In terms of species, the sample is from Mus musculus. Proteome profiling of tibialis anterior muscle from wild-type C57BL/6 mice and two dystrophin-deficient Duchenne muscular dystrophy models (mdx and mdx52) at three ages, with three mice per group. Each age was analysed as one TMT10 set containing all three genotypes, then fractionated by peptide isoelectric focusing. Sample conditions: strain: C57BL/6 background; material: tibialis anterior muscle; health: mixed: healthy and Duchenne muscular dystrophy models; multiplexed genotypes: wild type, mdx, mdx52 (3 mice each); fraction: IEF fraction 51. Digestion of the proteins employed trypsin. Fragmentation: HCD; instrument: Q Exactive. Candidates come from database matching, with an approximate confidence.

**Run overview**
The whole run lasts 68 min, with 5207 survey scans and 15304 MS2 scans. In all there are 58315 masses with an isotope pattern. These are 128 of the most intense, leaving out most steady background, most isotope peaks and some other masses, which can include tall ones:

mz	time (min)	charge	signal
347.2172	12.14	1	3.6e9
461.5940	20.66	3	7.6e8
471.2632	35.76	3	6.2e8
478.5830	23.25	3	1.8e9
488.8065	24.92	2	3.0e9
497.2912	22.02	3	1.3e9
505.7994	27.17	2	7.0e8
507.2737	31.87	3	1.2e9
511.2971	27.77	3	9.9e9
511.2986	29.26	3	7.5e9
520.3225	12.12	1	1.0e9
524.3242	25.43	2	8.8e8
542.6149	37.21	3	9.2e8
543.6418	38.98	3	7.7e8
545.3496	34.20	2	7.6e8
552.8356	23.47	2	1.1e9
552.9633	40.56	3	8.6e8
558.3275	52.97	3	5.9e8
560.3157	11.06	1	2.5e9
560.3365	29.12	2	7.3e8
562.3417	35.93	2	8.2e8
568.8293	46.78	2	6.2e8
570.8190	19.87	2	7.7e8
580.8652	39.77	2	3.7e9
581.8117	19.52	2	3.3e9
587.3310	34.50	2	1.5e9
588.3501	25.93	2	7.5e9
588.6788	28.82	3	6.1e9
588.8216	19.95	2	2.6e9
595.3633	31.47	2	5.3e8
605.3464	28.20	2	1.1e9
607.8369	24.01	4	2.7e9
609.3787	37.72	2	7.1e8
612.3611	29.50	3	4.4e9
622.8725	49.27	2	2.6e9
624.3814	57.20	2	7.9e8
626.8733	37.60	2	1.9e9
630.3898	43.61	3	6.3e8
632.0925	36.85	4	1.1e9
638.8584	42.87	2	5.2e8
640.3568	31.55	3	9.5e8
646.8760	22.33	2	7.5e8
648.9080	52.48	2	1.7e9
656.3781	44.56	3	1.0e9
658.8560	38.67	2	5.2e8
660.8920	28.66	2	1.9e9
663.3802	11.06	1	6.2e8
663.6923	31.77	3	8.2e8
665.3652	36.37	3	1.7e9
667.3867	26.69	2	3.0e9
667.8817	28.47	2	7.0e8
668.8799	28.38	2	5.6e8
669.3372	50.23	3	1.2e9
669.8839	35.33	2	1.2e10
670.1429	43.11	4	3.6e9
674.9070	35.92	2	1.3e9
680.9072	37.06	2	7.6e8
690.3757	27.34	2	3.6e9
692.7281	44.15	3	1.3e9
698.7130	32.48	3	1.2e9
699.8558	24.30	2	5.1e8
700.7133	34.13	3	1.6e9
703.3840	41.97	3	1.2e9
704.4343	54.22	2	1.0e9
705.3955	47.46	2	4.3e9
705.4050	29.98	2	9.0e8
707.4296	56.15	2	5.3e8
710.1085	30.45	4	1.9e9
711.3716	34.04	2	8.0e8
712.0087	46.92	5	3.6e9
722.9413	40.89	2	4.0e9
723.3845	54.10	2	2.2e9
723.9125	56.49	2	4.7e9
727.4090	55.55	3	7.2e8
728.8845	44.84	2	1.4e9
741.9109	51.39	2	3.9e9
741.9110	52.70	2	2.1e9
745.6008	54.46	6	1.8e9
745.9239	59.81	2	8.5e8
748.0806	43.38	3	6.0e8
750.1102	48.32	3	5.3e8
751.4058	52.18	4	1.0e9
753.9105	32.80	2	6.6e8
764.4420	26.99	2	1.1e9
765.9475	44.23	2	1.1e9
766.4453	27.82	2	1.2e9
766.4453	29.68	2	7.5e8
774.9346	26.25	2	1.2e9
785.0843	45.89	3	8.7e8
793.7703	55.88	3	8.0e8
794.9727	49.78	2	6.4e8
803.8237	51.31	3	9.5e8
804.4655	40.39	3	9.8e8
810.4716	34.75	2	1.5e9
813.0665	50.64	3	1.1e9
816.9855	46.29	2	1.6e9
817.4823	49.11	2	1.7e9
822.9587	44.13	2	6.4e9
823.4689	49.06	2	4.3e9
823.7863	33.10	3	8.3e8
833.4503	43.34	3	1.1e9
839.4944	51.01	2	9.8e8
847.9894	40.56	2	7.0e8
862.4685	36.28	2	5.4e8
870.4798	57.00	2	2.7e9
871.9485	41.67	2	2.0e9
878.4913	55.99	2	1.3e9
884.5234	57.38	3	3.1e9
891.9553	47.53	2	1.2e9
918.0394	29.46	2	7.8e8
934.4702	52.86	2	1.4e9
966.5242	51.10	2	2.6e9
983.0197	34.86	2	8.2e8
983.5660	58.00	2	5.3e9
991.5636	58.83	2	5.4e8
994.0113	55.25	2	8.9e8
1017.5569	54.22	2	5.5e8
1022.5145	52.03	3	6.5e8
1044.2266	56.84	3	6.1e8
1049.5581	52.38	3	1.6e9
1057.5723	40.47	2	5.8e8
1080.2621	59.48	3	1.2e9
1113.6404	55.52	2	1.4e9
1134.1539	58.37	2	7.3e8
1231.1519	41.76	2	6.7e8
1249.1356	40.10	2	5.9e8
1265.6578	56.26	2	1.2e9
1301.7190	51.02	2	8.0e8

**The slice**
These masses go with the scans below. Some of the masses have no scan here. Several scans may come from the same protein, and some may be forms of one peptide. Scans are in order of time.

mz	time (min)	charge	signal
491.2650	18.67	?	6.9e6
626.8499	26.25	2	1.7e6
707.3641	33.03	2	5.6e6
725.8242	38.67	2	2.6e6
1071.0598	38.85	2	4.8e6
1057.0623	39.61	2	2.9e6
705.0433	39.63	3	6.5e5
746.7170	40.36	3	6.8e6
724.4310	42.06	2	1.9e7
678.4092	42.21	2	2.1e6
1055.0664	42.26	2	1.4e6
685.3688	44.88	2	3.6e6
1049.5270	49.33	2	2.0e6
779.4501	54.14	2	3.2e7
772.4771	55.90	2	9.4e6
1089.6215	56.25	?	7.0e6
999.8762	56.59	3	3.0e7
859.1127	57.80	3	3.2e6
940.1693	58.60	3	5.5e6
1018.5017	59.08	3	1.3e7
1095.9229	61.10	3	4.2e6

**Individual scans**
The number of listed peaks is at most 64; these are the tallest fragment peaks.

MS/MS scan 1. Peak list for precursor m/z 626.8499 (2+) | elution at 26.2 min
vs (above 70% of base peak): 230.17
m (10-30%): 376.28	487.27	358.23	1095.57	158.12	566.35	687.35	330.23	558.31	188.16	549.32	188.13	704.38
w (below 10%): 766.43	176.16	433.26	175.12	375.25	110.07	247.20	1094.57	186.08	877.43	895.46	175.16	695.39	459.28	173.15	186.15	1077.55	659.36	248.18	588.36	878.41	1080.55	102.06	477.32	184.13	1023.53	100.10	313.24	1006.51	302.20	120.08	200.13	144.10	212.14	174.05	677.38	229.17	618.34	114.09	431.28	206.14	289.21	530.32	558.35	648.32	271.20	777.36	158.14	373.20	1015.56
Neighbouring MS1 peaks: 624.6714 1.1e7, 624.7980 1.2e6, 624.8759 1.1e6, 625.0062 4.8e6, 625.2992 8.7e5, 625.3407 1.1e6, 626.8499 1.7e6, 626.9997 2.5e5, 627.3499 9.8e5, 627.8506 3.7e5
Top hit: [+229.1629]-ADAAW[+31.9898]TK[+229.1629]
Confidence in the match: fairly high
From: Leucine-rich PPR motif-containing protein, mitochondrial (Lrpprc, Q6PB66)
Fragment matches: y1 (376.28); y2 (477.32); y3 (695.39); y4 (766.43); b3 (487.27); b4 (558.31); b6 (877.43); y3-H2O (677.38); a3 (459.28); a4 (530.32); parent-NH3 2+ (618.34); cleaved tag (230.17)

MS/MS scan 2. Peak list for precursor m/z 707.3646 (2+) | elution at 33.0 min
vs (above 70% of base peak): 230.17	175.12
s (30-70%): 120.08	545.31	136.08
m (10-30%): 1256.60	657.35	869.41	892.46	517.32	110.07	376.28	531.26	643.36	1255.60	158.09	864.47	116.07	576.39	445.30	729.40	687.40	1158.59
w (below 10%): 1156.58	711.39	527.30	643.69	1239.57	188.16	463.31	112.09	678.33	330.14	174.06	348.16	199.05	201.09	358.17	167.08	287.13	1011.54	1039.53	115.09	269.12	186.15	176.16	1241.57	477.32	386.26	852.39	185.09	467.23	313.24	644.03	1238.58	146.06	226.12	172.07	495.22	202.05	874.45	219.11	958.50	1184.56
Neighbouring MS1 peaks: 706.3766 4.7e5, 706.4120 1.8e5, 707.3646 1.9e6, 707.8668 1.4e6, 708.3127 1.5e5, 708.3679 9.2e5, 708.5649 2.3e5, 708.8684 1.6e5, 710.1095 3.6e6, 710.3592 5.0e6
Top hit: [+229.1629]-SK[+100.0160]PSYFAER
Confidence in the match: fairly high
From: Annexin A4 (Anxa4, P97429)
Fragment matches: y1 (175.12); y7 (869.41); b2 (545.31); b4 (729.40); b5 (892.46); b6 (1039.53); y1-NH3 (158.09); y2-NH3 (287.13); y3-NH3 (358.17); y7-NH3 (852.39); b2-H2O (527.30); b4-H2O (711.39); b5-H2O (874.45); a2 (517.32); a5 (864.47); a6 (1011.54); internal PS-H2O (167.08); internal PS (185.09); internal AE (201.09); internal FA (219.11); internal PSY-H2O (330.14); internal PSY (348.16); internal PSYF (495.22); imm(R-NH3) (112.09); imm(F) (120.08); imm(Y) (136.08); cleaved tag (230.17)

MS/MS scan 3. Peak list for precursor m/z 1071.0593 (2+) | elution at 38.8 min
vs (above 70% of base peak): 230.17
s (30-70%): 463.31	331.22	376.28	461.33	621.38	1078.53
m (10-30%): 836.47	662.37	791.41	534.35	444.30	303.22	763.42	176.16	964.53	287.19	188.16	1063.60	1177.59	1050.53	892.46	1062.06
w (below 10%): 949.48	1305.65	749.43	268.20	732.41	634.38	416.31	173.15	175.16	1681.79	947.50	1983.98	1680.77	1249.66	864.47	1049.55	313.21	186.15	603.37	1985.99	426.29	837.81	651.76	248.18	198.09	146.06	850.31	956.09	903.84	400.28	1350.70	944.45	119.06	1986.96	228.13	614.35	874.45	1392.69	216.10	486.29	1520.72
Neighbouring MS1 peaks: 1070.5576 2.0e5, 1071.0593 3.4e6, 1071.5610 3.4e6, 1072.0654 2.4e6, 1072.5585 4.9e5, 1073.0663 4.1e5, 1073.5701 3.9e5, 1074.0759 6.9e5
Top hit: [+229.1629]-TLW[+31.9898]ETGEVQSQSASK[+229.1629]
Confidence in the match: fairly high
From: Lymphocyte-specific protein 1 (Lsp1, P19973)
Fragment matches: y1 (376.28); y2 (463.31); y3 (534.35); y4 (621.38); y5 (749.43); y6 (836.47); y7 (964.53); y8 (1063.60); y10 (1249.66); y11 (1350.70); b1 (331.22); b2 (444.30); b3 (662.37); b4 (791.41); b5 (892.46); b6 (949.48); b7 (1078.53); b8 (1177.59); b9 (1305.65); b10 (1392.69); y4-H2O (603.37); y5-NH3 (732.41); y7-NH3 (947.50); b2-H2O (426.29); b5-H2O (874.45); a1 (303.22); a2 (416.31); a3 (634.38); a4 (763.42); a5 (864.47); a7 (1050.53); parent-H2O 2+ (1062.06); internal QS-H2O (198.09); internal QS (216.10); internal VQ (228.13); cleaved tag (230.17)

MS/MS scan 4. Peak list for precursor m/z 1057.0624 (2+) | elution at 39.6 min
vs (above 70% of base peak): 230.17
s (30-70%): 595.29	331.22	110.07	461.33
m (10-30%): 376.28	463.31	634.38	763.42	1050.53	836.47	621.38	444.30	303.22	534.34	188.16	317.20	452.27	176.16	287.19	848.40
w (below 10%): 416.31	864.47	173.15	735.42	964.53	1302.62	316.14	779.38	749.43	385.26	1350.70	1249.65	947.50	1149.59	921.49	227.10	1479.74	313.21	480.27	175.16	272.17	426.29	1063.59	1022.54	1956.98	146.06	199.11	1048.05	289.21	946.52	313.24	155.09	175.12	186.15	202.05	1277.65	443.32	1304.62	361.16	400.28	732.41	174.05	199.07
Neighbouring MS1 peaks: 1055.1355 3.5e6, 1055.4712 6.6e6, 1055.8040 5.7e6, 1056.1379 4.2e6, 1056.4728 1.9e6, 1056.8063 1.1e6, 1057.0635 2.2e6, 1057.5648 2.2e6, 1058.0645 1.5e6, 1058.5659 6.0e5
Compared with scan 3, the neutral mass is about 27.99 Da lighter. Shared peaks include that scan's y3, y4, y5, y6, y7, y8, y10 and y11. Shifted by that mass: that scan's b3 to 634.38, b4 to 763.42, b5 to 864.47, b6 to 921.49, b7 to 1050.53.
Top hit: [+229.1629]-TLW[+3.9949]ETGEVQSQSASK[+229.1629]
Confidence in the match: fairly high
From: Lymphocyte-specific protein 1 (Lsp1, P19973)
Fragment matches: y1 (376.28); y2 (463.31); y3 (534.34); y4 (621.38); y5 (749.43); y6 (836.47); y7 (964.53); y8 (1063.59); y10 (1249.65); y11 (1350.70); y12 (1479.74); b1 (331.22); b2 (444.30); b3 (634.38); b4 (763.42); b5 (864.47); b6 (921.49); b7 (1050.53); b8 (1149.59); b9 (1277.65); y5-NH3 (732.41); y7-H2O (946.52); y7-NH3 (947.50); b2-H2O (426.29); a1 (303.22); a2 (416.31); a4 (735.42); a7 (1022.54); parent-H2O 2+ (1048.05); cleaved tag (230.17)

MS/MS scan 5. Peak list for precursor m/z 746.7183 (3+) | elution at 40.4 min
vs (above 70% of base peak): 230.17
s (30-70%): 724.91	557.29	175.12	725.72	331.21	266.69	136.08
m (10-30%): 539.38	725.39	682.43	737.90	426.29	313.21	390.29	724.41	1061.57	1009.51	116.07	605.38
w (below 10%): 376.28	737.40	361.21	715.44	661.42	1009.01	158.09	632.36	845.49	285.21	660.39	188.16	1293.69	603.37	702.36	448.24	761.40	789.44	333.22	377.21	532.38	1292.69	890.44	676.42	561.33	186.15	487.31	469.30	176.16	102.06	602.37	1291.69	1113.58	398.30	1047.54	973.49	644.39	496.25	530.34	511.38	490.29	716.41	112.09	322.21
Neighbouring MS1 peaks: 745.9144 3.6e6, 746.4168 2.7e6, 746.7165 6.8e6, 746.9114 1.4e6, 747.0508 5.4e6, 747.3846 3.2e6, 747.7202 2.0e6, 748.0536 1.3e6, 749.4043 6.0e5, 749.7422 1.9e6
Top hit: [+229.1629]-M[+15.9949]LLEYTD[+14.0157]SSYDEK[+229.1629]R
Confidence in the match: low
Lower-ranked matches: [+229.1629]-M[+15.9949]LLE[+14.0157]YTDSSYDEK[+229.1629]R - very low
Too few site-determining ions to place the modification firmly.
From: Glutathione S-transferase Mu 1 (Gstm1, P10649)
Fragment matches for the first candidate: y1 (175.12); y2 (532.38); y2 2+ (266.69); y3 (661.42); y3 2+ (331.21); y7 (1113.58); y7 2+ (557.29); b1 (377.21); b2 (490.29); b3 (603.37); y1-NH3 (158.09); y3-NH3 (644.39); y3-H2O 2+ (322.21); y6-NH3 (1009.51); b2-CH4SO (426.29); b3-CH4SO (539.38); b7-CH4SO (1061.57); imm(E) (102.06); imm(R-NH3) (112.09); imm(Y) (136.08); cleaved tag (230.17)

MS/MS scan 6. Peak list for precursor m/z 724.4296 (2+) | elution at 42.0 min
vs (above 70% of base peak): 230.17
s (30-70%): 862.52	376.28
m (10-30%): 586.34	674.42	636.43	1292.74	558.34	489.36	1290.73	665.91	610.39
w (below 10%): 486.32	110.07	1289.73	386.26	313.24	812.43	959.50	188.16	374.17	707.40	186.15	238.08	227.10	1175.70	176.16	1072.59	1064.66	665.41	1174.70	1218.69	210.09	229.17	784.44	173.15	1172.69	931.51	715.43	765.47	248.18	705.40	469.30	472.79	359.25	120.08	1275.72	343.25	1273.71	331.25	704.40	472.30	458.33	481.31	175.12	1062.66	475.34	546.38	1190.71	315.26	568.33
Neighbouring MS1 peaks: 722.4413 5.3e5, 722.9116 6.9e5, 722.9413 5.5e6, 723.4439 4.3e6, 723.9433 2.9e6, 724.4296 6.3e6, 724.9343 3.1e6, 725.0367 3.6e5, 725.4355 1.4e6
Top hit: [+229.1629]-QK[+100.0160]PEFLK[+229.1629]
Confidence in the match: fairly high
From: Glutathione S-transferase Mu 1 (Gstm1, P10649) (or a close relative)
Fragment matches: y1 (376.28); y2 (489.36); y3 (636.43); y4 (765.47); y5 (862.52); b2 (586.34); b4 (812.43); b5 (959.50); b6 (1072.59); y1-NH3 (359.25); b2-H2O (568.33); a2 (558.34); a4 (784.44); a5 (931.51); parent-H2O 2+ (715.43); internal PEF (374.17); imm(F) (120.08); cleaved tag (230.17)

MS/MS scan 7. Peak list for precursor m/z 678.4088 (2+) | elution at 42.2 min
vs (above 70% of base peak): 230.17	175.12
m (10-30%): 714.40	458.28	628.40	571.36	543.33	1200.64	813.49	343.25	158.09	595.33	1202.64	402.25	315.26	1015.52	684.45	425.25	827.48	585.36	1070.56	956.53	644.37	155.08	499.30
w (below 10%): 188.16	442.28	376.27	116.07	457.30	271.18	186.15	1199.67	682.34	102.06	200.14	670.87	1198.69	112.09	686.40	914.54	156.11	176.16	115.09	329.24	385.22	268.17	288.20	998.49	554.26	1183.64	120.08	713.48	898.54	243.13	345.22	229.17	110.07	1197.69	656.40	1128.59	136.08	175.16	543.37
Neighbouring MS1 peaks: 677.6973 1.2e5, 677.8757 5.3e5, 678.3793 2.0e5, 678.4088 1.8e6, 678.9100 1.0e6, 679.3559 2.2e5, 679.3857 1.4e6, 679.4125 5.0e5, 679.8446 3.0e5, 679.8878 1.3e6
Top hit: [+229.1629]-K[+100.0160]IIETPGIR
Confidence in the match: fairly high
From: Leucine-rich PPR motif-containing protein, mitochondrial (Lrpprc, Q6PB66)
Fragment matches: y1 (175.12); y2 (288.20); y3 (345.22); y4 (442.28); y5 (543.33); y8 (898.54); b1 (458.28); b2 (571.36); b3 (684.45); b4 (813.49); b5 (914.54); y1-NH3 (158.09); y2-NH3 (271.18); y4-NH3 (425.25); a2 (543.37); internal PGI (268.17); imm(E) (102.06); imm(R-NH3) (112.09); cleaved tag (230.17)

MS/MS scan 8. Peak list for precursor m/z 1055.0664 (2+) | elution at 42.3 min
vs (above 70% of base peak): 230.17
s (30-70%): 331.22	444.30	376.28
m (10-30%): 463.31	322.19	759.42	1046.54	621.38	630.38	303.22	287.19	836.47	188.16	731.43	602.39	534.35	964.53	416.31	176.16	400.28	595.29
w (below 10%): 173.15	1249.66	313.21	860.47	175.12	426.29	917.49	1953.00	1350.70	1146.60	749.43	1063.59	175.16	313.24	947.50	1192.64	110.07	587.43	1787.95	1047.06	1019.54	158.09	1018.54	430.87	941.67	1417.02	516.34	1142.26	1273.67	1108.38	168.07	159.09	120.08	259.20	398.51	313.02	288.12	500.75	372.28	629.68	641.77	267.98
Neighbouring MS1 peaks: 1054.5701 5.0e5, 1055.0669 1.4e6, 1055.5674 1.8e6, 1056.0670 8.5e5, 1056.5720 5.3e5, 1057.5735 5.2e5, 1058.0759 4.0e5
Relative to scan 4, this peptide measures about 3.99 Da lighter. Shared peaks include scan 4's y3, y4, y5, y6, y7, y8, y10 and y11. Shifted by that mass: scan 4's b3 to 630.38, b4 to 759.42, b5 to 860.47, b6 to 917.49, b7 to 1046.54.
Top hit: [+229.1629]-TLWETGEVQSQSASK[+229.1629]
Confidence in the match: high
From: Lymphocyte-specific protein 1 (Lsp1, P19973)
Fragment matches: y1 (376.28); y2 (463.31); y3 (534.35); y4 (621.38); y5 (749.43); y6 (836.47); y7 (964.53); y8 (1063.59); y9 (1192.64); y10 (1249.66); y11 (1350.70); b1 (331.22); b2 (444.30); b3 (630.38); b4 (759.42); b5 (860.47); b6 (917.49); b7 (1046.54); b9 (1273.67); y3-H2O (516.34); y5-H2O (731.43); y7-NH3 (947.50); b2-H2O (426.29); a1 (303.22); a2 (416.31); a3 (602.39); a7 (1018.54); internal ETG (288.12); imm(W) (159.09); cleaved tag (230.17); a7 isotope (1019.54)

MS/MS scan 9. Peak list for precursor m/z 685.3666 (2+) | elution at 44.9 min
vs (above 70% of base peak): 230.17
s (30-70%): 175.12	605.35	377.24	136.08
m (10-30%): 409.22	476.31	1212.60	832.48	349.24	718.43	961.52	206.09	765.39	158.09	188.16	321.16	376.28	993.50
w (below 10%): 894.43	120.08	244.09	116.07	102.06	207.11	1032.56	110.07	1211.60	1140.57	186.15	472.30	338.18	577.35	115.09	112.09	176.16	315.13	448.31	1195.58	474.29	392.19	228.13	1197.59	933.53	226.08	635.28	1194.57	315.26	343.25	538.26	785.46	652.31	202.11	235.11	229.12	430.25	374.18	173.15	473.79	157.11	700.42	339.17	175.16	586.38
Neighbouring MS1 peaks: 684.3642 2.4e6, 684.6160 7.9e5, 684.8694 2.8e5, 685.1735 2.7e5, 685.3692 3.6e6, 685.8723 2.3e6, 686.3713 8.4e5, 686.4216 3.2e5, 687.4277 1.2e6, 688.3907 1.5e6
Top hit: [+229.1629]-FVELNEAYR
Confidence in the match: high
From: DnaJ homolog subfamily C member 4 (Dnajc4, Q9D844)
Fragment matches: y1 (175.12); y2 (338.18); y3 (409.22); y4 (538.26); y5 (652.31); y6 (765.39); y7 (894.43); y8 (993.50); b1 (377.24); b2 (476.31); b3 (605.35); b4 (718.43); b5 (832.48); b6 (961.52); b7 (1032.56); y1-H2O (157.11); y1-NH3 (158.09); y2-NH3 (321.16); y3-NH3 (392.19); y5-NH3 (635.28); b4-H2O (700.42); a1 (349.24); a2 (448.31); a3 (577.35); a6 (933.53); internal AY-CO (207.11); internal NE-H2O (226.08); internal LN (228.13); internal VE (229.12); internal AY (235.11); internal NE (244.09); internal NEA (315.13); imm(E) (102.06); imm(R-NH3) (112.09); imm(F) (120.08); imm(Y) (136.08); cleaved tag (230.17)

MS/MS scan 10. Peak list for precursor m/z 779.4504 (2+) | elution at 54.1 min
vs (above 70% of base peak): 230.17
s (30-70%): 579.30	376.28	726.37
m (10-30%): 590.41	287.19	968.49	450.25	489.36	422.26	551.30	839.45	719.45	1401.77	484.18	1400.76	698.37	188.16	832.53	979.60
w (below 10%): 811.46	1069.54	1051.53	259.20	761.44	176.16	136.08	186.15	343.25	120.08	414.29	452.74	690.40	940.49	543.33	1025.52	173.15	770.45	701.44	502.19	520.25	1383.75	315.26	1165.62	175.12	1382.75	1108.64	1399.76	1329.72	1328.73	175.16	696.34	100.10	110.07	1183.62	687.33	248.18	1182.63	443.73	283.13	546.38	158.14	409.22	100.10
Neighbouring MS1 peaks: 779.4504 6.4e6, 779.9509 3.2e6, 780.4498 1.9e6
Top hit: [+229.1629]-GYEFLETLK[+229.1629]
Confidence in the match: high
From: Calsequestrin-1 (Casq1, O09165)
Fragment matches: y1 (376.28); y2 (489.36); y3 (590.41); y4 (719.45); y5 (832.53); y6 (979.60); y7 (1108.64); b1 (287.19); b2 (450.25); b3 (579.30); b4 (726.37); b5 (839.45); b6 (968.49); b7 (1069.54); b8 (1182.63); y4-H2O (701.44); b7-H2O (1051.53); a1 (259.20); a2 (422.26); a3 (551.30); a4 (698.37); a5 (811.46); a6 (940.49); parent-H2O 2+ (770.45); imm(F) (120.08); imm(Y) (136.08); cleaved tag (230.17)

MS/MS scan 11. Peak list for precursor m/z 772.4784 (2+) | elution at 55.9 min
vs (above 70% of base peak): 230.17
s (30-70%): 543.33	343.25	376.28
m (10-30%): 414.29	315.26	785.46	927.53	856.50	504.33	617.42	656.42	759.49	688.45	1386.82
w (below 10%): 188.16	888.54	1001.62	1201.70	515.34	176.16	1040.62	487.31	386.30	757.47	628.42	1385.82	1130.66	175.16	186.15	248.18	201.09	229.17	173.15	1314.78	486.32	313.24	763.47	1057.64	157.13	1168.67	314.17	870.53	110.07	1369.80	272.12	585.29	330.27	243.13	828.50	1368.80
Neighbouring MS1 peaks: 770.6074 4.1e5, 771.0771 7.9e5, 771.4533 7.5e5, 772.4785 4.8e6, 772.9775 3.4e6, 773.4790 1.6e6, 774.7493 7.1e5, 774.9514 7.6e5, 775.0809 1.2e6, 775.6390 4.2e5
Top hit: none found

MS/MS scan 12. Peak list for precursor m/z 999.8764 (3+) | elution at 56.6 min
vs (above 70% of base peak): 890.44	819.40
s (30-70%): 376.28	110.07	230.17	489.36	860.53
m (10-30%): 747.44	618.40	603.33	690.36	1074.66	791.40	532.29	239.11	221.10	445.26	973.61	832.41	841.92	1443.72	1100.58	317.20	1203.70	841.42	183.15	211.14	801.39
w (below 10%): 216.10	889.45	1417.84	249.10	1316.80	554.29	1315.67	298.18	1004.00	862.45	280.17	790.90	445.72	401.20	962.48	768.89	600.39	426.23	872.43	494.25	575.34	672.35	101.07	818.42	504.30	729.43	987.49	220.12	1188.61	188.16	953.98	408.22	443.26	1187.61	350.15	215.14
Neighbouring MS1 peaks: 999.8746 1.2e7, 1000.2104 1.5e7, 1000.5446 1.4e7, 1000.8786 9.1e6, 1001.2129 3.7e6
Top hit: [+229.1629]-SQSASEAPLSQQHTLETLLEEIK[+229.1629]
Confidence in the match: high
From: Isoform D of Coronin-6 (Coro6, Q920M5-4)
Fragment matches: y1 (376.28); y2 (489.36); y3 (618.40); y4 (747.44); y5 (860.53); y6 (973.61); y7 (1074.66); y8 (1203.70); y10 (1417.84); b1 (317.20); b2 (445.26); b3 (532.29); b4 (603.33); b5 (690.36); b6 (819.40); b7 (890.44); b8 (987.49); b9 (1100.58); b10 (1187.61); b11 (1315.67); b12 (1443.72); b13 2+ (790.90); b14 2+ (841.42); b16 2+ (962.48); y3-H2O (600.39); y4-H2O (729.43); b5-H2O (672.35); b6-H2O (801.39); b7-H2O (872.43); b14-H2O 2+ (832.41); b15-NH3 2+ (889.45); b16-NH3 2+ (953.98); b17-H2O 2+ (1004.00); a3 (504.30); a4 (575.34); a6 (791.40); a7 (862.45); internal PL-CO (183.15); internal PL (211.14); internal TL (215.14); internal QS (216.10); internal HT-H2O (221.10); internal HT (239.11); internal PLS-H2O (280.17); internal PLS (298.18); internal PLSQ (426.23); internal PLSQQ (554.29); imm(Q) (101.07); imm(H) (110.07); cleaved tag (230.17); b14 2+ isotope (841.92); b10 isotope (1188.61)

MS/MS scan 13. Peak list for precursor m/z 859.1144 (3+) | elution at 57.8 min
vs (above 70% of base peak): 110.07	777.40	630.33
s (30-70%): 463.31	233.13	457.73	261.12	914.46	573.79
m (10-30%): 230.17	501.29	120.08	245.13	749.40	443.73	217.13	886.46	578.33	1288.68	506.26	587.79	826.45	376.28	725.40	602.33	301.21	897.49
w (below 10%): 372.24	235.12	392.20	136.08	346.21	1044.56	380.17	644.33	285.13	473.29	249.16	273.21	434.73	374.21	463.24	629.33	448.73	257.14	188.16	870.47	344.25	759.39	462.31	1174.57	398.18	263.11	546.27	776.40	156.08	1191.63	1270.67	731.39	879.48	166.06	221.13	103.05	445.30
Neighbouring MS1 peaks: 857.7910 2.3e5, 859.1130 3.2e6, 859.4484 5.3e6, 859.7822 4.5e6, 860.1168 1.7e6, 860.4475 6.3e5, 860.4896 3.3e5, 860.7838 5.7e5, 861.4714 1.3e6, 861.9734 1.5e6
Top hit: [+229.1629]-AAEEFHPYIPFFATFDSK[+229.1629]
Confidence in the match: high
From: Calsequestrin-1 (Casq1, O09165)
Fragment matches: y1 (376.28); y2 (463.31); y3 (578.33); y4 (725.40); y5 (826.45); y6 (897.49); y7 (1044.56); y8 (1191.63); y9 (1288.68); b1 (301.21); b2 (372.24); b3 (501.29); b4 (630.33); b5 (777.40); b6 (914.46); b6 2+ (457.73); b7 2+ (506.26); b8 (1174.57); b8 2+ (587.79); b9 2+ (644.33); y2-H2O (445.30); y6-H2O (879.48); y9-H2O (1270.67); b5-H2O (759.39); b6-H2O 2+ (448.73); a1 (273.21); a2 (344.25); a3 (473.29); a4 (602.33); a5 (749.40); a6 (886.46); internal PF-CO (217.13); internal PY-CO (233.13); internal HP (235.12); internal PF (245.13); internal FH-CO (257.14); internal PY (261.12); internal FH (285.13); internal PYI (374.21); internal PFF (392.20); internal HPY (398.18); imm(H) (110.07); imm(F) (120.08); imm(Y) (136.08); cleaved tag (230.17)

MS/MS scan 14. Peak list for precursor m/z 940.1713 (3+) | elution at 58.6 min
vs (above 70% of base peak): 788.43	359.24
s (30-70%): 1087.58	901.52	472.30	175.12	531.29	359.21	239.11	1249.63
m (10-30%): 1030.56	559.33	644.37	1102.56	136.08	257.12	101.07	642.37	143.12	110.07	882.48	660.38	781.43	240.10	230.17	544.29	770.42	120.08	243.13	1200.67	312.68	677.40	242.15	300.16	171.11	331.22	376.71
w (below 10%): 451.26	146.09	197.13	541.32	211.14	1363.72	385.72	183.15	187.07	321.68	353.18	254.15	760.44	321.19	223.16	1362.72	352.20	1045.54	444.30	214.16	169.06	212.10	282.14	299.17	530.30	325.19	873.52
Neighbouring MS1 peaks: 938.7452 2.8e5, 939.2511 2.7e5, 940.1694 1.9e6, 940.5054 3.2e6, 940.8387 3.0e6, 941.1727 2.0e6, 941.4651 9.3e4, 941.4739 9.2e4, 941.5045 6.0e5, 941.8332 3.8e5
Top hit: [+229.1629]-EISTQIEGIQQIFGYTHIGDALR
Confidence in the match: high
From: Collagen alpha-6(VI) chain (Col6a6, Q8C6K9)
Fragment matches: y1 (175.12); y3 (359.24); y5 (531.29); y6 (644.37); y7 (781.43); y8 (882.48); y9 (1045.54); y10 (1102.56); y11 (1249.63); y12 (1362.72); b1 (359.21); b2 (472.30); b3 (559.33); b4 (660.38); b5 (788.43); b6 (901.52); b7 (1030.56); b8 (1087.58); b9 (1200.67); b3-H2O (541.32); b4-H2O (642.37); b5-H2O (770.42); a1 (331.22); a2 (444.30); a5 (760.44); a6 (873.52); internal GI-CO (143.12); internal EG-H2O (169.06); internal GI (171.11); internal EG (187.07); internal QI-CO (214.16); internal TH (239.11); internal QI (242.15); internal IE (243.13); internal QQ (257.12); internal IEG-H2O (282.14); internal GIQ (299.17); internal IEG (300.16); internal THI (352.20); imm(Q) (101.07); imm(H) (110.07); imm(F) (120.08); imm(Y) (136.08); cleaved tag (230.17); y12 isotope (1363.72)

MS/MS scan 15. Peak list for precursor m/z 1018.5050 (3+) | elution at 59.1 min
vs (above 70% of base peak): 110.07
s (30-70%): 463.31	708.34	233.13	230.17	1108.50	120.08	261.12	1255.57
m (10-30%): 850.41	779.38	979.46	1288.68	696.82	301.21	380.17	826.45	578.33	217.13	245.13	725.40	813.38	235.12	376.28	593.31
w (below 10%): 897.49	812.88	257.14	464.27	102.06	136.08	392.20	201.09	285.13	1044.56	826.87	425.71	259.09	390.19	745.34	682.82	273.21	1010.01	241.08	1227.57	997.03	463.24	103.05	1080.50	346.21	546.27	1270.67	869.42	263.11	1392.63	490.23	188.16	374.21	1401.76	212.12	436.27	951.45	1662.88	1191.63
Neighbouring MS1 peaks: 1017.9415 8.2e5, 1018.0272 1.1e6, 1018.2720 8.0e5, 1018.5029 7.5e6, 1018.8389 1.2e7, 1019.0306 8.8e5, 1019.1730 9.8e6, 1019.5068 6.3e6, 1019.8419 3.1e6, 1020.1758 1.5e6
Against scan 13, this peptide measures about 478.17 Da heavier. The peaks in common include scan 13's y2, y3, y4, y5, y6, y7, y8 and y9. Shifted by that mass: scan 13's b2 to 850.41 (b6 here), b3 to 979.46 (b7 here), b4 to 1108.50 (b8 here), b5 to 1255.57 (b9 here), b6 to 1392.63 (b10 here).
Top hit: [+229.1629]-AYEDAAEEFHPYIPFFATFDSK[+229.1629]
Confidence in the match: high
From: Calsequestrin-1 (Casq1, O09165)
Fragment matches: y1 (376.28); y2 (463.31); y3 (578.33); y4 (725.40); y5 (826.45); y6 (897.49); y7 (1044.56); y8 (1191.63); y9 (1288.68); y10 (1401.76); b1 (301.21); b2 (464.27); b3 (593.31); b4 (708.34); b5 (779.38); b6 (850.41); b7 (979.46); b8 (1108.50); b9 (1255.57); b10 (1392.63); b10 2+ (696.82); b11 2+ (745.34); b12 2+ (826.87); y9-H2O (1270.67); a1 (273.21); a2 (436.27); a8 (1080.50); a9 (1227.57); internal AE (201.09); internal PF-CO (217.13); internal PY-CO (233.13); internal HP (235.12); internal EE-H2O (241.08); internal PF (245.13); internal FH-CO (257.14); internal EE (259.09); internal PY (261.12); internal FH (285.13); internal PYI (374.21); internal PFF (392.20); imm(E) (102.06); imm(H) (110.07); imm(F) (120.08); imm(Y) (136.08); cleaved tag (230.17)

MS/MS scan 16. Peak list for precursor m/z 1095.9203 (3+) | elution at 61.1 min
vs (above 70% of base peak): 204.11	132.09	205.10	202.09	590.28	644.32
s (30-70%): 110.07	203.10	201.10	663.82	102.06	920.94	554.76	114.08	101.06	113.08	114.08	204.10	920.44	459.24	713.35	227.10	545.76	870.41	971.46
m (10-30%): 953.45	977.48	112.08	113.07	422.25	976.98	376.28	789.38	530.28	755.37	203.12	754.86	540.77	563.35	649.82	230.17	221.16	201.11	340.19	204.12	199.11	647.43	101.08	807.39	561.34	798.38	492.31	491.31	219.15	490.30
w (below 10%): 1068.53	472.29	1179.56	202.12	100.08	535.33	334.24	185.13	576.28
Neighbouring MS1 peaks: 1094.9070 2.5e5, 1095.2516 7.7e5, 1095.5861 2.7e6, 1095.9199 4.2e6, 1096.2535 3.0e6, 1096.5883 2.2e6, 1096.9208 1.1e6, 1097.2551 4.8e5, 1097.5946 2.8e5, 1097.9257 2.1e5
Top hit: no reliable match

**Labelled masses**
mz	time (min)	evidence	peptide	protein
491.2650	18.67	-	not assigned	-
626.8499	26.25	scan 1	[+229.1629]-ADAAW[+31.9898]TK[+229.1629]	Lrpprc
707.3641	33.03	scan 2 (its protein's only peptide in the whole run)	[+229.1629]-SK[+100.0160]PSYFAER	Anxa4 (rests on one peptide)
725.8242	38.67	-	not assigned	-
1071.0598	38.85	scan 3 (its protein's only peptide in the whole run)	[+229.1629]-TLW[+31.9898]ETGEVQSQSASK[+229.1629]	Lsp1 (rests on one peptide)
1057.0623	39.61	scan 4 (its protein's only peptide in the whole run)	[+229.1629]-TLW[+3.9949]ETGEVQSQSASK[+229.1629]	Lsp1 (rests on one peptide)
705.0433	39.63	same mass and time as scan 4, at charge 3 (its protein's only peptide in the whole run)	[+229.1629]-TLW[+3.9949]ETGEVQSQSASK[+229.1629]	Lsp1 (rests on one peptide)
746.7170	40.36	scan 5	[+229.1629]-M[+15.9949]LLEYTD[+14.0157]SSYDEK[+229.1629]R (site uncertain)	Gstm1
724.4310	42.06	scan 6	[+229.1629]-QK[+100.0160]PEFLK[+229.1629]	Gstm1 (or a close relative)
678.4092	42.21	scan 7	[+229.1629]-K[+100.0160]IIETPGIR	Lrpprc
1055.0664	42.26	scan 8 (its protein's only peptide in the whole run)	[+229.1629]-TLWETGEVQSQSASK[+229.1629]	Lsp1 (rests on one peptide)
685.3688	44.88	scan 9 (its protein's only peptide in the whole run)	[+229.1629]-FVELNEAYR	Dnajc4 (rests on one peptide)
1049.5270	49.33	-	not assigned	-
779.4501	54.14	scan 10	[+229.1629]-GYEFLETLK[+229.1629]	Casq1
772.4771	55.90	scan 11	not assigned	-
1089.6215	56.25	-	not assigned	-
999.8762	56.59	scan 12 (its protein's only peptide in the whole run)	[+229.1629]-SQSASEAPLSQQHTLETLLEEIK[+229.1629]	Coro6 (rests on one peptide)
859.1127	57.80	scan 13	[+229.1629]-AAEEFHPYIPFFATFDSK[+229.1629]	Casq1
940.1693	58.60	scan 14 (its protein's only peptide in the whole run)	[+229.1629]-EISTQIEGIQQIFGYTHIGDALR	Col6a6 (rests on one peptide)
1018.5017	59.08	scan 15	[+229.1629]-AYEDAAEEFHPYIPFFATFDSK[+229.1629]	Casq1
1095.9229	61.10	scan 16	not assigned	-

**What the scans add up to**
- Scans 1 and 7: 2 peptides of Leucine-rich PPR motif-containing protein, mitochondrial (Lrpprc, Q6PB66). These scans cover residues 908-916 and 973-979 of its 1392 residues.
- Scans 5 and 6: 2 peptides of Glutathione S-transferase Mu 1 (Gstm1, P10649). These scans cover residues 19-32 and 123-129 of its 218 residues. 1 of the peptides could also come from a close relative.
- Scans 10, 13 and 15: 3 peptides of Calsequestrin-1 (Casq1, O09165). These scans cover residues 196-217 and 296-304 of its 405 residues.